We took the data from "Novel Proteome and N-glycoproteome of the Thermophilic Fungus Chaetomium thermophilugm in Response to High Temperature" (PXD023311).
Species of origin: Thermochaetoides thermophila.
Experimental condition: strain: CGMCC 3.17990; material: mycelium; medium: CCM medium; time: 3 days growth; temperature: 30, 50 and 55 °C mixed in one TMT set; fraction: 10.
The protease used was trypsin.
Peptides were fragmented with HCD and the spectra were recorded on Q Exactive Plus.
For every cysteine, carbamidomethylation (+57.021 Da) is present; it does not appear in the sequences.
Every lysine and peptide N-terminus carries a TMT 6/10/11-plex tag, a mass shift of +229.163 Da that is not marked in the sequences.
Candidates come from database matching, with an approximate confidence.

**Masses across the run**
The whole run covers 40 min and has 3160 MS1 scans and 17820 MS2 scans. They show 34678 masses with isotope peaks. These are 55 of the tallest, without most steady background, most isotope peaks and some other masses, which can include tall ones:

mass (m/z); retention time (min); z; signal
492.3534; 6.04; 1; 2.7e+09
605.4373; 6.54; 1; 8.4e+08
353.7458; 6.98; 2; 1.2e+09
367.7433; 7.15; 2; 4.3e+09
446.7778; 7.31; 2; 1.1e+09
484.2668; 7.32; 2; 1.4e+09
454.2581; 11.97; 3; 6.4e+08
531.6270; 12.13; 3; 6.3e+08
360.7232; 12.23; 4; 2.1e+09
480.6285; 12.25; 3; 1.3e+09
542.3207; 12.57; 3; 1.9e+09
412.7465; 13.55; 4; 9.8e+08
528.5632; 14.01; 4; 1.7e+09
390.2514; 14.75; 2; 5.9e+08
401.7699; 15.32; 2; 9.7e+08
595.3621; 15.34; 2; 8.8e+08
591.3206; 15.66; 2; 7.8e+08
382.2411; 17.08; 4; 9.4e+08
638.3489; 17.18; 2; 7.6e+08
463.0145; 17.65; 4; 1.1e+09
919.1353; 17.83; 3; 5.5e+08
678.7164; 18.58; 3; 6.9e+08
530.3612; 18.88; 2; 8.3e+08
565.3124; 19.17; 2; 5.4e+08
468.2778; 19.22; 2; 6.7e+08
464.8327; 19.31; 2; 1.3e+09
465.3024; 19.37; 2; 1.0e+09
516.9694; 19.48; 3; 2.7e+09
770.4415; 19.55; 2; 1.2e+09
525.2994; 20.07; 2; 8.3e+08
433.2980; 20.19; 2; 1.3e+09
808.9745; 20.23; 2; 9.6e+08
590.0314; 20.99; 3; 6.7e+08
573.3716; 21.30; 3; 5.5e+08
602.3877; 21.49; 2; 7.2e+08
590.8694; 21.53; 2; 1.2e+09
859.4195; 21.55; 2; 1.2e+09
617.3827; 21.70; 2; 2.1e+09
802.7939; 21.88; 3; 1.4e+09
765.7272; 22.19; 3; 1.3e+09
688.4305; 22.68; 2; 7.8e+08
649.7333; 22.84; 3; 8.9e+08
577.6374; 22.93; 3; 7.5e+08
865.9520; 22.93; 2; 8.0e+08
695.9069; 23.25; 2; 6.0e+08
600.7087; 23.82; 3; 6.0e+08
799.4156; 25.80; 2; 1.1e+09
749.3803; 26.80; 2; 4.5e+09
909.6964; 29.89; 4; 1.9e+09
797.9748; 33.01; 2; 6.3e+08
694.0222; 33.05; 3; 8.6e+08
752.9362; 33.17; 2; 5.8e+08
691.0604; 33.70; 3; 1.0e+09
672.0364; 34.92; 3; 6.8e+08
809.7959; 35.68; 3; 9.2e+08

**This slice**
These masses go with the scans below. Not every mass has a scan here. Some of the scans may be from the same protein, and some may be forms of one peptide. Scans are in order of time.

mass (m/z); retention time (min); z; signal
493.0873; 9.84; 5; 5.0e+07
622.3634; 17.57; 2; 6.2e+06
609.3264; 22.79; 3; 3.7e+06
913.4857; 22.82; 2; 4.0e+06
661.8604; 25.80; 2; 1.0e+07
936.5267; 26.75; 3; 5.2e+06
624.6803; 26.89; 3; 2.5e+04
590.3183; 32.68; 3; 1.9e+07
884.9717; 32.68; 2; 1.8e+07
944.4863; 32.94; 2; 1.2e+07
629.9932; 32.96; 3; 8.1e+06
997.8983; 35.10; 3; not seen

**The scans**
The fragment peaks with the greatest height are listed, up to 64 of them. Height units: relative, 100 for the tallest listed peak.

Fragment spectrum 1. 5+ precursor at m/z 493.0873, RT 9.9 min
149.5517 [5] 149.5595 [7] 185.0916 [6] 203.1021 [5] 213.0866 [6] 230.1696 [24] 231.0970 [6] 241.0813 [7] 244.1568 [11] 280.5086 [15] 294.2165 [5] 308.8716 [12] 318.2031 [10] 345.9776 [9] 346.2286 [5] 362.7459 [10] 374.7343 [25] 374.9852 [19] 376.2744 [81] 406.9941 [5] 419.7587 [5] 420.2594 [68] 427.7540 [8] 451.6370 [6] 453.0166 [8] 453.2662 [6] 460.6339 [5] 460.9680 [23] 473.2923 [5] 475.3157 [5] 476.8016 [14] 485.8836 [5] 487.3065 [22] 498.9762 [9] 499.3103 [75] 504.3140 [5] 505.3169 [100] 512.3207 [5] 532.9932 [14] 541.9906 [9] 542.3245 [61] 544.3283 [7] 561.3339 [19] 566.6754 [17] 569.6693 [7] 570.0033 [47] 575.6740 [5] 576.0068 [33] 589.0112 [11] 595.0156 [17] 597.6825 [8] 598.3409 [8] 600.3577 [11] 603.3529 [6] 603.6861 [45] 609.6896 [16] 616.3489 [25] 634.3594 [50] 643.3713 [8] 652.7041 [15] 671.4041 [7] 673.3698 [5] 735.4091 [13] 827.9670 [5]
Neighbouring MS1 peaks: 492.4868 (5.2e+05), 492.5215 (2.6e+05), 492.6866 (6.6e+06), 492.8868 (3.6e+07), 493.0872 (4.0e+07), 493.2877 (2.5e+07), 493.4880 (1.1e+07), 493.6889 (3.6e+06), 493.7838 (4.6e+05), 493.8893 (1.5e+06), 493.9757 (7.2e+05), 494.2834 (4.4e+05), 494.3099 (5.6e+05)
Labelled peaks: nothing assigned
Call: no peptide assigned

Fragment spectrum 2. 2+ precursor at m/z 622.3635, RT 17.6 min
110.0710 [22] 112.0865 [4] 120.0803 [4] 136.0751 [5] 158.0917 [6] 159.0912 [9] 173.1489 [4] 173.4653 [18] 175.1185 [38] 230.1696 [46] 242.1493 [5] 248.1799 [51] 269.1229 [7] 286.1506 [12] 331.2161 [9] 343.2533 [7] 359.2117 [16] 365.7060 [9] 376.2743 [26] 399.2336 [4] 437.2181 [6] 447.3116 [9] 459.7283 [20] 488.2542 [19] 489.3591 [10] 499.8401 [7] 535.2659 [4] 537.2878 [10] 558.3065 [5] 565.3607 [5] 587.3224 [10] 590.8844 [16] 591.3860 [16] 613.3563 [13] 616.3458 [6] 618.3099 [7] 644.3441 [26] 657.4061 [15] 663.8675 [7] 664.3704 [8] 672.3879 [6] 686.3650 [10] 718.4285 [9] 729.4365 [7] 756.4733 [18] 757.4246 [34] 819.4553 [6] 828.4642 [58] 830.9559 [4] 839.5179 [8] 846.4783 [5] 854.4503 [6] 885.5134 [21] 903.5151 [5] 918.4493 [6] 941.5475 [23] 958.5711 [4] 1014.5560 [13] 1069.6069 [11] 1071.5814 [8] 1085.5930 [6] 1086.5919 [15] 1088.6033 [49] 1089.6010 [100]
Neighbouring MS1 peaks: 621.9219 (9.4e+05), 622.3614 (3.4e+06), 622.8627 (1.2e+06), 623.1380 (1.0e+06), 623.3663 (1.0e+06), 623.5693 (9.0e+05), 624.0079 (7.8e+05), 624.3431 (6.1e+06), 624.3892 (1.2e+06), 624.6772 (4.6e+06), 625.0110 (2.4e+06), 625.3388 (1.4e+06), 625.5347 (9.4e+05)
Labelled peaks: y1 +R (175.1185), y6 (657.4061), y7 +V (756.4733), y8 +E (885.5134), b1 +E (359.2117), b2 +E (488.2542), b3 +V (587.3224), b4 +G (644.3441), b5 +I (757.4246), b6 +A (828.4642), b7 +L (941.5475), b8 +Q (1069.6069), y1-NH3 (158.0917), y2-NH3 (286.1506), y3-NH3 (399.2336), a1 (331.2161), a4 (616.3458), a5 (729.4365), parent-H2O++ (613.3563), internal GIA (242.1493), imm R-NH3 (112.0865), whole tag (230.1696)
Call: EEVGIALQR
Est. probability: 99%
Protein: Isochorismatase-like domain-containing protein (CTHT_0024050, G0S546, Chaetomium thermophilum)

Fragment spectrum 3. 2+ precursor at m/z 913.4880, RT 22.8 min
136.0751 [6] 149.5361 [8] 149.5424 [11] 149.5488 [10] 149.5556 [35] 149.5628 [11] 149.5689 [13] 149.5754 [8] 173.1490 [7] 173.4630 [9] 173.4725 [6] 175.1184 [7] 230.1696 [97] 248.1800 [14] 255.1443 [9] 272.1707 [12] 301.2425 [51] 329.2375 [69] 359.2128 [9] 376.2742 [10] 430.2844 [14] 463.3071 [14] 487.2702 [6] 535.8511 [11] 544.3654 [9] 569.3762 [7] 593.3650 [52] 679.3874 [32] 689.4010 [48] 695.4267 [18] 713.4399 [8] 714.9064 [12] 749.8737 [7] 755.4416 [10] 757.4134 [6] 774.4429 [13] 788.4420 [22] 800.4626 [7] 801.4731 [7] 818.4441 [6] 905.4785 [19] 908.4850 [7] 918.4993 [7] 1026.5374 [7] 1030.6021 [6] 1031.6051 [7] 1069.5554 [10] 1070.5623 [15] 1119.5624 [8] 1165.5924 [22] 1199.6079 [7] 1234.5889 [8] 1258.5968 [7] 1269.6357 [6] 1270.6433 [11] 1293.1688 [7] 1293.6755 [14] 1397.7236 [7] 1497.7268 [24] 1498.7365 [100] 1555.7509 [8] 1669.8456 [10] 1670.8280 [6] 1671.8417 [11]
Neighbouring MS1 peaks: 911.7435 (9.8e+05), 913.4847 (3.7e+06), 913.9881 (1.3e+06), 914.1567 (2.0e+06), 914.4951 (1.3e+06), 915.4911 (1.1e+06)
Labelled peaks: y1 +R (175.1184), y2 +P (272.1707), y5 +IAI (569.3762), y7 +GE (755.4416), y10 +GQE (1069.5554), y12 +AE (1269.6357), y14 +PM (1497.7268), b1 +V (329.2375), b5 (757.4134), y2-NH3 (255.1443), a1 (301.2425), whole tag (230.1696)
Call: VPMAEGQEGEIAIPR
Est. probability: 99%
Protein: DUF8032 domain-containing protein (CTHT_0013980, G0S1L0, Chaetomium thermophilum)

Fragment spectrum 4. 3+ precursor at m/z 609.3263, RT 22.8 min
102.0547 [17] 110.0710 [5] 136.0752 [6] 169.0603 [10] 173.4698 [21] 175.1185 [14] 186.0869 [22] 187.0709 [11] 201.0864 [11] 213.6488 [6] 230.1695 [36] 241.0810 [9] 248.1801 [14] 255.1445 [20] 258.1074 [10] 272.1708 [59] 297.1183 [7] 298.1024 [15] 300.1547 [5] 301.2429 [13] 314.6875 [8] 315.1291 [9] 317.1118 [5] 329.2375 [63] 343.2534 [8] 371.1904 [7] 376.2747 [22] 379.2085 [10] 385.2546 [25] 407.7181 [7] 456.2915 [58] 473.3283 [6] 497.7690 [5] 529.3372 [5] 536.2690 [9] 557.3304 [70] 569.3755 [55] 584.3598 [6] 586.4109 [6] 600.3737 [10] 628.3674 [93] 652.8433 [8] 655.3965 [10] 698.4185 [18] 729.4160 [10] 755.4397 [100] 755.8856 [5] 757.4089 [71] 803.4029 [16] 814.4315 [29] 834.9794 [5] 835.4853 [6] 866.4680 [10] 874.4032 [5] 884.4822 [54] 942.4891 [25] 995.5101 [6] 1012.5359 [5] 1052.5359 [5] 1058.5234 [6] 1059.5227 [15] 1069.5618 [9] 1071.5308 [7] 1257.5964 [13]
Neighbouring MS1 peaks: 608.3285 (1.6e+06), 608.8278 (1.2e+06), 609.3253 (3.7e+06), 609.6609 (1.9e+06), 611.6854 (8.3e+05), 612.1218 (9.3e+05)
Same neutral mass as scan 3, at another charge and at about the same time. Recurring here: that scan's b1, b5, y1, y2, y5, y7 and y10.
Labelled peaks: y1 +R (175.1185), y2 +P (272.1708), y3 +I (385.2546), y4 +A (456.2915), y5 +I (569.3755), y6 +E (698.4185), y7 +G (755.4397), y8 +E (884.4822), y9 +Q (1012.5359), y10 +G (1069.5618), b1 +V (329.2375), b3 +PM (557.3304), b4 +A (628.3674), b5 +E (757.4089), b6 +G (814.4315), b7 +Q (942.4891), b8 +E (1071.5308), b10 +GE (1257.5964), y2-NH3 (255.1445), y8-H2O (866.4680), y9-NH3 (995.5101), y9-H2O++ (497.7690), y10-NH3 (1052.5359), a1 (301.2429), a3 (529.3372), a4 (600.3737), a5 (729.4160), internal EG-H2O (169.0603), internal GQ (186.0869), internal EG (187.0709), internal AE (201.0864), internal QE (258.1074), internal EGQ-H2O (297.1183), internal GEI (300.1547), internal EGQ (315.1291), internal GEIA (371.1904), imm E (102.0547), whole tag (230.1695)
Call: VPMAEGQEGEIAIPR
Est. probability: 99%
Protein: DUF8032 domain-containing protein (CTHT_0013980, G0S1L0, Chaetomium thermophilum)

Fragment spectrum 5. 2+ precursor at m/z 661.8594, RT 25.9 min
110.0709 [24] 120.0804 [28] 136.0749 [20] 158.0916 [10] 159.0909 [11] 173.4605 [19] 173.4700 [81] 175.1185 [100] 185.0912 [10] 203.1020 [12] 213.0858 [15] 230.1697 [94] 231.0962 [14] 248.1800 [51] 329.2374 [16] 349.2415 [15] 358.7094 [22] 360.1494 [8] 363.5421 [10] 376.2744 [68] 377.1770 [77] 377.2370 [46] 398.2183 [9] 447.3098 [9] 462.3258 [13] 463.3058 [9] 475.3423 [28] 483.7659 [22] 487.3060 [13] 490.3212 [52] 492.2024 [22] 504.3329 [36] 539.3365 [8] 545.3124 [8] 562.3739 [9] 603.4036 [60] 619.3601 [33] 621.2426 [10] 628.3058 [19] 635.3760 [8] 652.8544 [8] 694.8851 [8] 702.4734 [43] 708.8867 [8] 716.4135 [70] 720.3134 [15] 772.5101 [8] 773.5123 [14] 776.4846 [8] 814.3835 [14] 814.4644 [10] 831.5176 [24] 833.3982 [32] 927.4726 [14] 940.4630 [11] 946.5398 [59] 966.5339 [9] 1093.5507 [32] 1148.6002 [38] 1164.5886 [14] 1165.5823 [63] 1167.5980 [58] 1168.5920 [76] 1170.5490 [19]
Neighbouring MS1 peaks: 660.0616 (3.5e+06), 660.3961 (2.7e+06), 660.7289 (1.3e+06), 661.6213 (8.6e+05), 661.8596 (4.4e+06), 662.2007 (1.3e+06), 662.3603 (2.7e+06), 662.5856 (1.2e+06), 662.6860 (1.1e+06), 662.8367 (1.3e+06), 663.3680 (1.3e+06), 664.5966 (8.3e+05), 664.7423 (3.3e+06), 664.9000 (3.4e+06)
Labelled peaks: y1 +R (175.1185), y3 +SD (377.1770), y4 +D (492.2024), y5 +E (621.2426), y6 +V (720.3134), y7 +L (833.3982), b1 +F (377.2370), b2 +I (490.3212), b3 +L (603.4036), b4 +V (702.4734), b5 +E (831.5176), b6 +D (946.5398), b8 +SD (1148.6002), y1-NH3 (158.0916), y3-NH3 (360.1494), a1 (349.2415), a2 (462.3258), parent-H2O++ (652.8544), imm F (120.0804), whole tag (230.1697)
Call: FILVEDSDR
Est. probability: 99%
Protein: DUF8032 domain-containing protein (CTHT_0013980, G0S1L0, Chaetomium thermophilum)

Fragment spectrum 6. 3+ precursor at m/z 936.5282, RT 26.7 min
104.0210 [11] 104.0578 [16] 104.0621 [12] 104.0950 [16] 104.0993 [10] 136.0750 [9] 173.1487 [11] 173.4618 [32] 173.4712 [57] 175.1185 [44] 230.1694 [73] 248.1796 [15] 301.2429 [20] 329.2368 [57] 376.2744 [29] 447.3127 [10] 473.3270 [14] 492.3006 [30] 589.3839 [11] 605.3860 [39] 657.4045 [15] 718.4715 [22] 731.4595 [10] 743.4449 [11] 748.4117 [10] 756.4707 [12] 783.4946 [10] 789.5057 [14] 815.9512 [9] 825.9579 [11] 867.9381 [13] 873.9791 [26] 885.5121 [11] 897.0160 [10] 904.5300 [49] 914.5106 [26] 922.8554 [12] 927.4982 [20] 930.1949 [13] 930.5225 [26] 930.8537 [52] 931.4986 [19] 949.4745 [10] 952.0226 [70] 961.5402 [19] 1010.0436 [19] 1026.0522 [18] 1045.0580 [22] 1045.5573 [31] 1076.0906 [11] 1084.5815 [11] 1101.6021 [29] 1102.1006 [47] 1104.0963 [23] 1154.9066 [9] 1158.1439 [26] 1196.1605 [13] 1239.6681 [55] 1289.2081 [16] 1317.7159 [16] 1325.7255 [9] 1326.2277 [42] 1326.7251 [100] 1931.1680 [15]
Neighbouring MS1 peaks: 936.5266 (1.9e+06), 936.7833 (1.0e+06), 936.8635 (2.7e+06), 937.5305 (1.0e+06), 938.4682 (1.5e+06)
Labelled peaks: y1 +R (175.1185), y6 (657.4045), y7 +V (756.4707), y8 +E (885.5121), y14++ (873.9791), y16++ +GV (952.0226), y18++ +AD (1045.0580), y19++ +I (1101.6021), y20++ +I (1158.1439), y21++ +Y (1239.6681), b1 +V (329.2368), b2 +Y (492.3006), b3 +I (605.3860), b4 +I (718.4715), b5 +A (789.5057), b6 +D (904.5300), b7 +G (961.5402), b13++ (897.0160), b15++ +EE (1026.0522), b17++ +VG (1104.0963), b19++ +IA (1196.1605), y15-H2O++ (914.5106), a1 (301.2429), parent-H2O+++ (930.1949), parent-NH3+++ (930.5225), imm Y (136.0750), whole tag (230.1694), parent-NH3+++ iso1 (930.8537), y18++ iso1 (1045.5573), y19++ iso1 (1102.1006)
Call: VYIIADGVSSSNKEEVGIALQR as its M+1 isotope
Est. probability: 99%
Protein: Isochorismatase-like domain-containing protein (CTHT_0024050, G0S546, Chaetomium thermophilum)

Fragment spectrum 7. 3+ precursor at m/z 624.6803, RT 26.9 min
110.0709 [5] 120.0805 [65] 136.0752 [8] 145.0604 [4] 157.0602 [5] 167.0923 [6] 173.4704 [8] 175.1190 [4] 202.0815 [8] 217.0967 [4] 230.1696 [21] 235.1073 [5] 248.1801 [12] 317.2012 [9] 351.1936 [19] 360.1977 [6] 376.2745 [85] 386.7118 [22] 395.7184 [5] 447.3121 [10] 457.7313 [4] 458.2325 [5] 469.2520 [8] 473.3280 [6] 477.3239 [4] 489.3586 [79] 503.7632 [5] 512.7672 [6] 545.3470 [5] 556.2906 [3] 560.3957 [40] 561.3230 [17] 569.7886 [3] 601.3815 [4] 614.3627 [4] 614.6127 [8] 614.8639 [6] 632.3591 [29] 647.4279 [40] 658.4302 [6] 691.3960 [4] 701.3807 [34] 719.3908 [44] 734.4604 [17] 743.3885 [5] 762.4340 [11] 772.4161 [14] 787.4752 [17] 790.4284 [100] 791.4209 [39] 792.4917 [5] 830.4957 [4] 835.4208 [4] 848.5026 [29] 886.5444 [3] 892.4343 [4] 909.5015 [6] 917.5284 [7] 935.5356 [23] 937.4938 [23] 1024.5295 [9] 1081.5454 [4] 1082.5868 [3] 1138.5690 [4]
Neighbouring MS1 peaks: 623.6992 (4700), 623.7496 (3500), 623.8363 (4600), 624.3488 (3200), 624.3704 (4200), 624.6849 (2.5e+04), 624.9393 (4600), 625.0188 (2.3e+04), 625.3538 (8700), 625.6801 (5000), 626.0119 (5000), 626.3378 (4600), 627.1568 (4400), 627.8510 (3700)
Labelled peaks: y1 +K (376.2745), y2 +L (489.3586), y3 +A (560.3957), y4 +S (647.4279), y5 +S (734.4604), y7 +GG (848.5026), y8 +S (935.5356), b1 +S (317.2012), b3 +PF (561.3230), b4 +A (632.3591), b5 +S (719.3908), b6 +A (790.4284), b7 +F (937.4938), b8 +S (1024.5295), b9 +G (1081.5454), b10 +G (1138.5690), y7-H2O (830.4957), y8-H2O (917.5284), b5-H2O (701.3807), b6-H2O (772.4161), a5 (691.3960), a6 (762.4340), a7 (909.5015), internal SG (145.0604), internal SGG (202.0815), internal FS-H2O (217.0967), internal FS (235.1073), imm F (120.0805), whole tag (230.1696)
Call: SPFASAFSGGSSALK
Est. probability: 99%
Protein: Nucleoporin NUP56 (NUP56, G0S8I1, Chaetomium thermophilum)

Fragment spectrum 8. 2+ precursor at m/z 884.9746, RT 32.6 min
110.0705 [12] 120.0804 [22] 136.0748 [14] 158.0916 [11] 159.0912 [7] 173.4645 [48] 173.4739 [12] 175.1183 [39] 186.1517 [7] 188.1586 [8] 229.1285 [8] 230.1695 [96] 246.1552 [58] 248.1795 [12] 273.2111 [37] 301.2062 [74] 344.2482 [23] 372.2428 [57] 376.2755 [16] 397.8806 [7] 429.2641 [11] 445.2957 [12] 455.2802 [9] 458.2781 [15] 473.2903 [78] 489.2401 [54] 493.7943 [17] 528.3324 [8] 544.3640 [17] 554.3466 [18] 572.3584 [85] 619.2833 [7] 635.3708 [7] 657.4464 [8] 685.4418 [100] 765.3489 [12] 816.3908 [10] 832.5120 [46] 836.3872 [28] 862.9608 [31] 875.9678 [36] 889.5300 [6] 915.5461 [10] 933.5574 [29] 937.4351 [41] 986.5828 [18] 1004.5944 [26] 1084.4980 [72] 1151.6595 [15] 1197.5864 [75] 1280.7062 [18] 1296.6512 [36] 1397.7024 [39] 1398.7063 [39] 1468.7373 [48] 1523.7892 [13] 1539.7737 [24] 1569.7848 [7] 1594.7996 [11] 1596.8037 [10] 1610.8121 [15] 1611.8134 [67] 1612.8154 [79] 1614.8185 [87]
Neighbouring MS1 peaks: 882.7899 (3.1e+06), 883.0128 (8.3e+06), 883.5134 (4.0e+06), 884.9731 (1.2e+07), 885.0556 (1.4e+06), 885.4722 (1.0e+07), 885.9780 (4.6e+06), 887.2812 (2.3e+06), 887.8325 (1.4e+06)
Labelled peaks: y1 +R (175.1183), y2 +A (246.1552), y5 +GGE (489.2401), y7 +FE (765.3489), y8 +A (836.3872), y9 +T (937.4351), y10 +F (1084.4980), y11 +L (1197.5864), y12 +V (1296.6512), y13 +T (1397.7024), y14 +A (1468.7373), b1 +A (301.2062), b2 +A (372.2428), b3 +T (473.2903), b4 +V (572.3584), b5 +L (685.4418), b6 +F (832.5120), b7 +T (933.5574), b8 +A (1004.5944), b9 +F (1151.6595), b10 +E (1280.7062), b13 +GGE (1523.7892), y1-NH3 (158.0916), y2-NH3 (229.1285), b3-H2O (455.2802), b4-H2O (554.3466), b7-H2O (915.5461), b8-H2O (986.5828), a1 (273.2111), a2 (344.2482), a3 (445.2957), a4 (544.3640), a5 (657.4464), parent-H2O++ (875.9678), imm F (120.0804), whole tag (230.1695), y13 iso1 (1398.7063)
Call: AATVLFTAFEGGEAR
Est. probability: 99%
Protein: Nucleoporin NUP56 (NUP56, G0S8I1, Chaetomium thermophilum)

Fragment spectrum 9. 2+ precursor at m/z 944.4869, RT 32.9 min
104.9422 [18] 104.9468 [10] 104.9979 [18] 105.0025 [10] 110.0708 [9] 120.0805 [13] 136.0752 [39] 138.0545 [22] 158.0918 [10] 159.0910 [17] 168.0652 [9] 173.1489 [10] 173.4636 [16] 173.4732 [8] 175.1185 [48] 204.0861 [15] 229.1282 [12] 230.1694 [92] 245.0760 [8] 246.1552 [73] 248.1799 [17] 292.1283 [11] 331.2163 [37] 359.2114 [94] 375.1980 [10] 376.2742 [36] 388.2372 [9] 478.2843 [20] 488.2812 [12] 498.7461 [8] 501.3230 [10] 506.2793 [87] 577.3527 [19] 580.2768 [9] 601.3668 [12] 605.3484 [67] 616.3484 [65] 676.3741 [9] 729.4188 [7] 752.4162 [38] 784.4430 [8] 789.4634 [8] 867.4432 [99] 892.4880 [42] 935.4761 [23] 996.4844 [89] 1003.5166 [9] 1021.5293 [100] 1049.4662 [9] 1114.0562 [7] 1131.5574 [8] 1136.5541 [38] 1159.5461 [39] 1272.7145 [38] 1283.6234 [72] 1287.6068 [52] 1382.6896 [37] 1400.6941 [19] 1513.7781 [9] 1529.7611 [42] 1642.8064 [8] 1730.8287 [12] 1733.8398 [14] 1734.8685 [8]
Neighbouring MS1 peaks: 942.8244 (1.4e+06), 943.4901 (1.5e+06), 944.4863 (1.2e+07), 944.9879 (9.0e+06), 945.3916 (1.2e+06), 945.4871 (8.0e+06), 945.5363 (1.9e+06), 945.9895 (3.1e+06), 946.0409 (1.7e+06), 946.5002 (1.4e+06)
Labelled peaks: y1 +R (175.1185), y2 +A (246.1552), y3 +E (375.1980), y4 +L (488.2812), y5 +I (601.3668), y6 +Q (729.4188), y7 +Y (892.4880), y8 +E (1021.5293), y9 +D (1136.5541), y10 +F (1283.6234), y11 +V (1382.6896), y12 +F (1529.7611), b1 +E (359.2114), b2 +F (506.2793), b3 +V (605.3484), b4 +F (752.4162), b5 +D (867.4432), b6 +E (996.4844), b7 +Y (1159.5461), b8 +Q (1287.6068), b9 +I (1400.6941), b10 +L (1513.7781), b11 +E (1642.8064), y1-NH3 (158.0918), y2-NH3 (229.1282), y8-H2O (1003.5166), a1 (331.2163), a2 (478.2843), a3 (577.3527), a7 (1131.5574), parent-H2O++ (935.4761), internal DE (245.0760), internal YQ (292.1283), imm F (120.0805), imm Y (136.0752), whole tag (230.1694)
Call: EFVFDEYQILEAR
Est. probability: 99%
Protein: Multifunctional tryptophan biosynthesis protein (CTHT_0070860, G0SFH6, Chaetomium thermophilum)
Likely co-fragmented peptide: SALDPLCLLNADK, 2+, precursor 944.53. Ions: y1 (376.2742), b2 (388.2372), b3 (501.3230), b4 (616.3484), y5 (789.4634), y9 (1272.7145)

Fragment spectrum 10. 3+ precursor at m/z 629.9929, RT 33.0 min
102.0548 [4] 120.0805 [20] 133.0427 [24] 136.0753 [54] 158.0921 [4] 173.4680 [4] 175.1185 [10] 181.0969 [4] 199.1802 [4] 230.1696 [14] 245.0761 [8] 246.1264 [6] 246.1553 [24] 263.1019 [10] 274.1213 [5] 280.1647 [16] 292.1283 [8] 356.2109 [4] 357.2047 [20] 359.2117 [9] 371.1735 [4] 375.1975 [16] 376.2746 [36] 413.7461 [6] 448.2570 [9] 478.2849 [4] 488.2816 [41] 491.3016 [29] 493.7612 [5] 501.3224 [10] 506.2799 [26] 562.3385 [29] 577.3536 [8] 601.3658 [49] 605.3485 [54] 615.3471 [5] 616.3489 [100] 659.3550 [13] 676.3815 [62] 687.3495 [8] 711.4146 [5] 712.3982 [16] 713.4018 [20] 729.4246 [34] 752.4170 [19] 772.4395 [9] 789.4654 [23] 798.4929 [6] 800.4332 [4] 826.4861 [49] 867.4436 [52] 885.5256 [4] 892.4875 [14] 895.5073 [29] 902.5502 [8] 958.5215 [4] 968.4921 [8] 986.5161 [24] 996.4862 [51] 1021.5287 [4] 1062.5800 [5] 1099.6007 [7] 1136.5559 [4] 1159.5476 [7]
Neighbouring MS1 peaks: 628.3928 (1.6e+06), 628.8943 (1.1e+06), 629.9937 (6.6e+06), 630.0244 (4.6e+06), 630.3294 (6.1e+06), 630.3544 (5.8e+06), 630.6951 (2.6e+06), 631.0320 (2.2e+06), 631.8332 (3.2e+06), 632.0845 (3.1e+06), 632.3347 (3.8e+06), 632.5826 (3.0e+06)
The same neutral mass as scan 9, at another charge and at about the same time. The peaks in common include scan 9's y2, y3, y4, y5, y6, y7, y8 and y9.
Labelled peaks: y1 +R (175.1185), y2 +A (246.1553), y3 +E (375.1975), y4 +L (488.2816), y5 +I (601.3658), y6 +Q (729.4246), y7 +Y (892.4875), y8 +E (1021.5287), y9 +D (1136.5559), b1 +E (359.2117), b2 +F (506.2799), b3 +V (605.3485), b4 +F (752.4170), b5 +D (867.4436), b6 +E (996.4862), b7 +Y (1159.5476), y1-NH3 (158.0921), y6-H2O (711.4146), y6-NH3 (712.3982), y6-H2O++ (356.2109), a2 (478.2849), a3 (577.3536), a6 (968.4921), internal DE (245.0761), internal FD (263.1019), internal YQ (292.1283), imm E (102.0548), imm F (120.0805), imm Y (136.0753), whole tag (230.1696)
Call: EFVFDEYQILEAR
Est. probability: 99%
Protein: Multifunctional tryptophan biosynthesis protein (CTHT_0070860, G0SFH6, Chaetomium thermophilum)
Likely co-fragmented peptide: SALDPLCLLNADK, 3+, precursor 630.02. Ions: y1 (376.2746), y2 (491.3016), b3 (501.3224), y3 (562.3385), b4 (616.3489), y4 (676.3815), b5 (713.4018), y5 (789.4654), b6 (826.4861), y6 (902.5502), b7 (986.5161), y7 (1062.5800), b8 (1099.6007)

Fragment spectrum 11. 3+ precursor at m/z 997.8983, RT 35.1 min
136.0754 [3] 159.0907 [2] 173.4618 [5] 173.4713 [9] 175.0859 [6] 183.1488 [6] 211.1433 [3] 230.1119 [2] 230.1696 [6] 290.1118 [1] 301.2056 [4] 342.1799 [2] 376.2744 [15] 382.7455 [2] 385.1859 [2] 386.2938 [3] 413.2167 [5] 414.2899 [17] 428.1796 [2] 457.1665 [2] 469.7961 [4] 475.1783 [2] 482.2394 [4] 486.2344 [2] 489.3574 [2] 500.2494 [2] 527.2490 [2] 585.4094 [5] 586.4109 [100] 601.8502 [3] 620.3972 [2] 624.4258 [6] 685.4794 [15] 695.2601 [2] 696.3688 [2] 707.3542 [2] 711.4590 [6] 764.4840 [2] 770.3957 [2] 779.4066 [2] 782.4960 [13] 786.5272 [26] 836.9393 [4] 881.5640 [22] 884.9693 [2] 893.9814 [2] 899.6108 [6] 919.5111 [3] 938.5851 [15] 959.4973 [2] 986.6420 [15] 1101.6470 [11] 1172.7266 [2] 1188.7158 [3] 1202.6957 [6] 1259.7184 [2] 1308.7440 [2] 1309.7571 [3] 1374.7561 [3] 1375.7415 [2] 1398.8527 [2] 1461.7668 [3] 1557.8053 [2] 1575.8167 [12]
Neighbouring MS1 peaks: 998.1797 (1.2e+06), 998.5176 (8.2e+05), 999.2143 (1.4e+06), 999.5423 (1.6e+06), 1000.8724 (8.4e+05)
Labelled peaks: nothing assigned
Call: no reliable match

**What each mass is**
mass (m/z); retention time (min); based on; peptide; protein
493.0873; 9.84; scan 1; not assigned; -
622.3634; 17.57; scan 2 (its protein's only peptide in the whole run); EEVGIALQR; Isochorismatase-like domain-containing protein (G0S546) (rests on one peptide)
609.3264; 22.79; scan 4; VPMAEGQEGEIAIPR; DUF8032 domain-containing protein (G0S1L0)
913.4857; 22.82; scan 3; VPMAEGQEGEIAIPR; DUF8032 domain-containing protein (G0S1L0)
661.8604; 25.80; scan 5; FILVEDSDR; DUF8032 domain-containing protein (G0S1L0)
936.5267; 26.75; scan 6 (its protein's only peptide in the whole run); VYIIADGVSSSNKEEVGIALQR as its M+1 isotope; Isochorismatase-like domain-containing protein (G0S546) (rests on one peptide)
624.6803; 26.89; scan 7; SPFASAFSGGSSALK; NUP56
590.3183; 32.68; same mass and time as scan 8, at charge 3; AATVLFTAFEGGEAR; NUP56
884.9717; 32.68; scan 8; AATVLFTAFEGGEAR; NUP56
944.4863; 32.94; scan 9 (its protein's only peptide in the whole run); EFVFDEYQILEAR; Multifunctional tryptophan biosynthesis protein (G0SFH6) (rests on one peptide)
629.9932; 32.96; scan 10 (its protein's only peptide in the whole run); EFVFDEYQILEAR; Multifunctional tryptophan biosynthesis protein (G0SFH6) (rests on one peptide)
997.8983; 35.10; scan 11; not assigned; -

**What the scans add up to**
- Scans 2 and 6: 2 peptides of Isochorismatase-like domain-containing protein (CTHT_0024050, G0S546, Chaetomium thermophilum). These scans cover residues 137-158 of its 211 residues.
- Scans 3, 4 and 5: 2 peptides of DUF8032 domain-containing protein (CTHT_0013980, G0S1L0, Chaetomium thermophilum). These scans cover residues 565-573 and 657-671 of its 756 residues.
- Scans 7 and 8: 2 peptides of Nucleoporin NUP56 (NUP56, G0S8I1, Chaetomium thermophilum). These scans cover residues 291-305 and 482-496 of its 524 residues.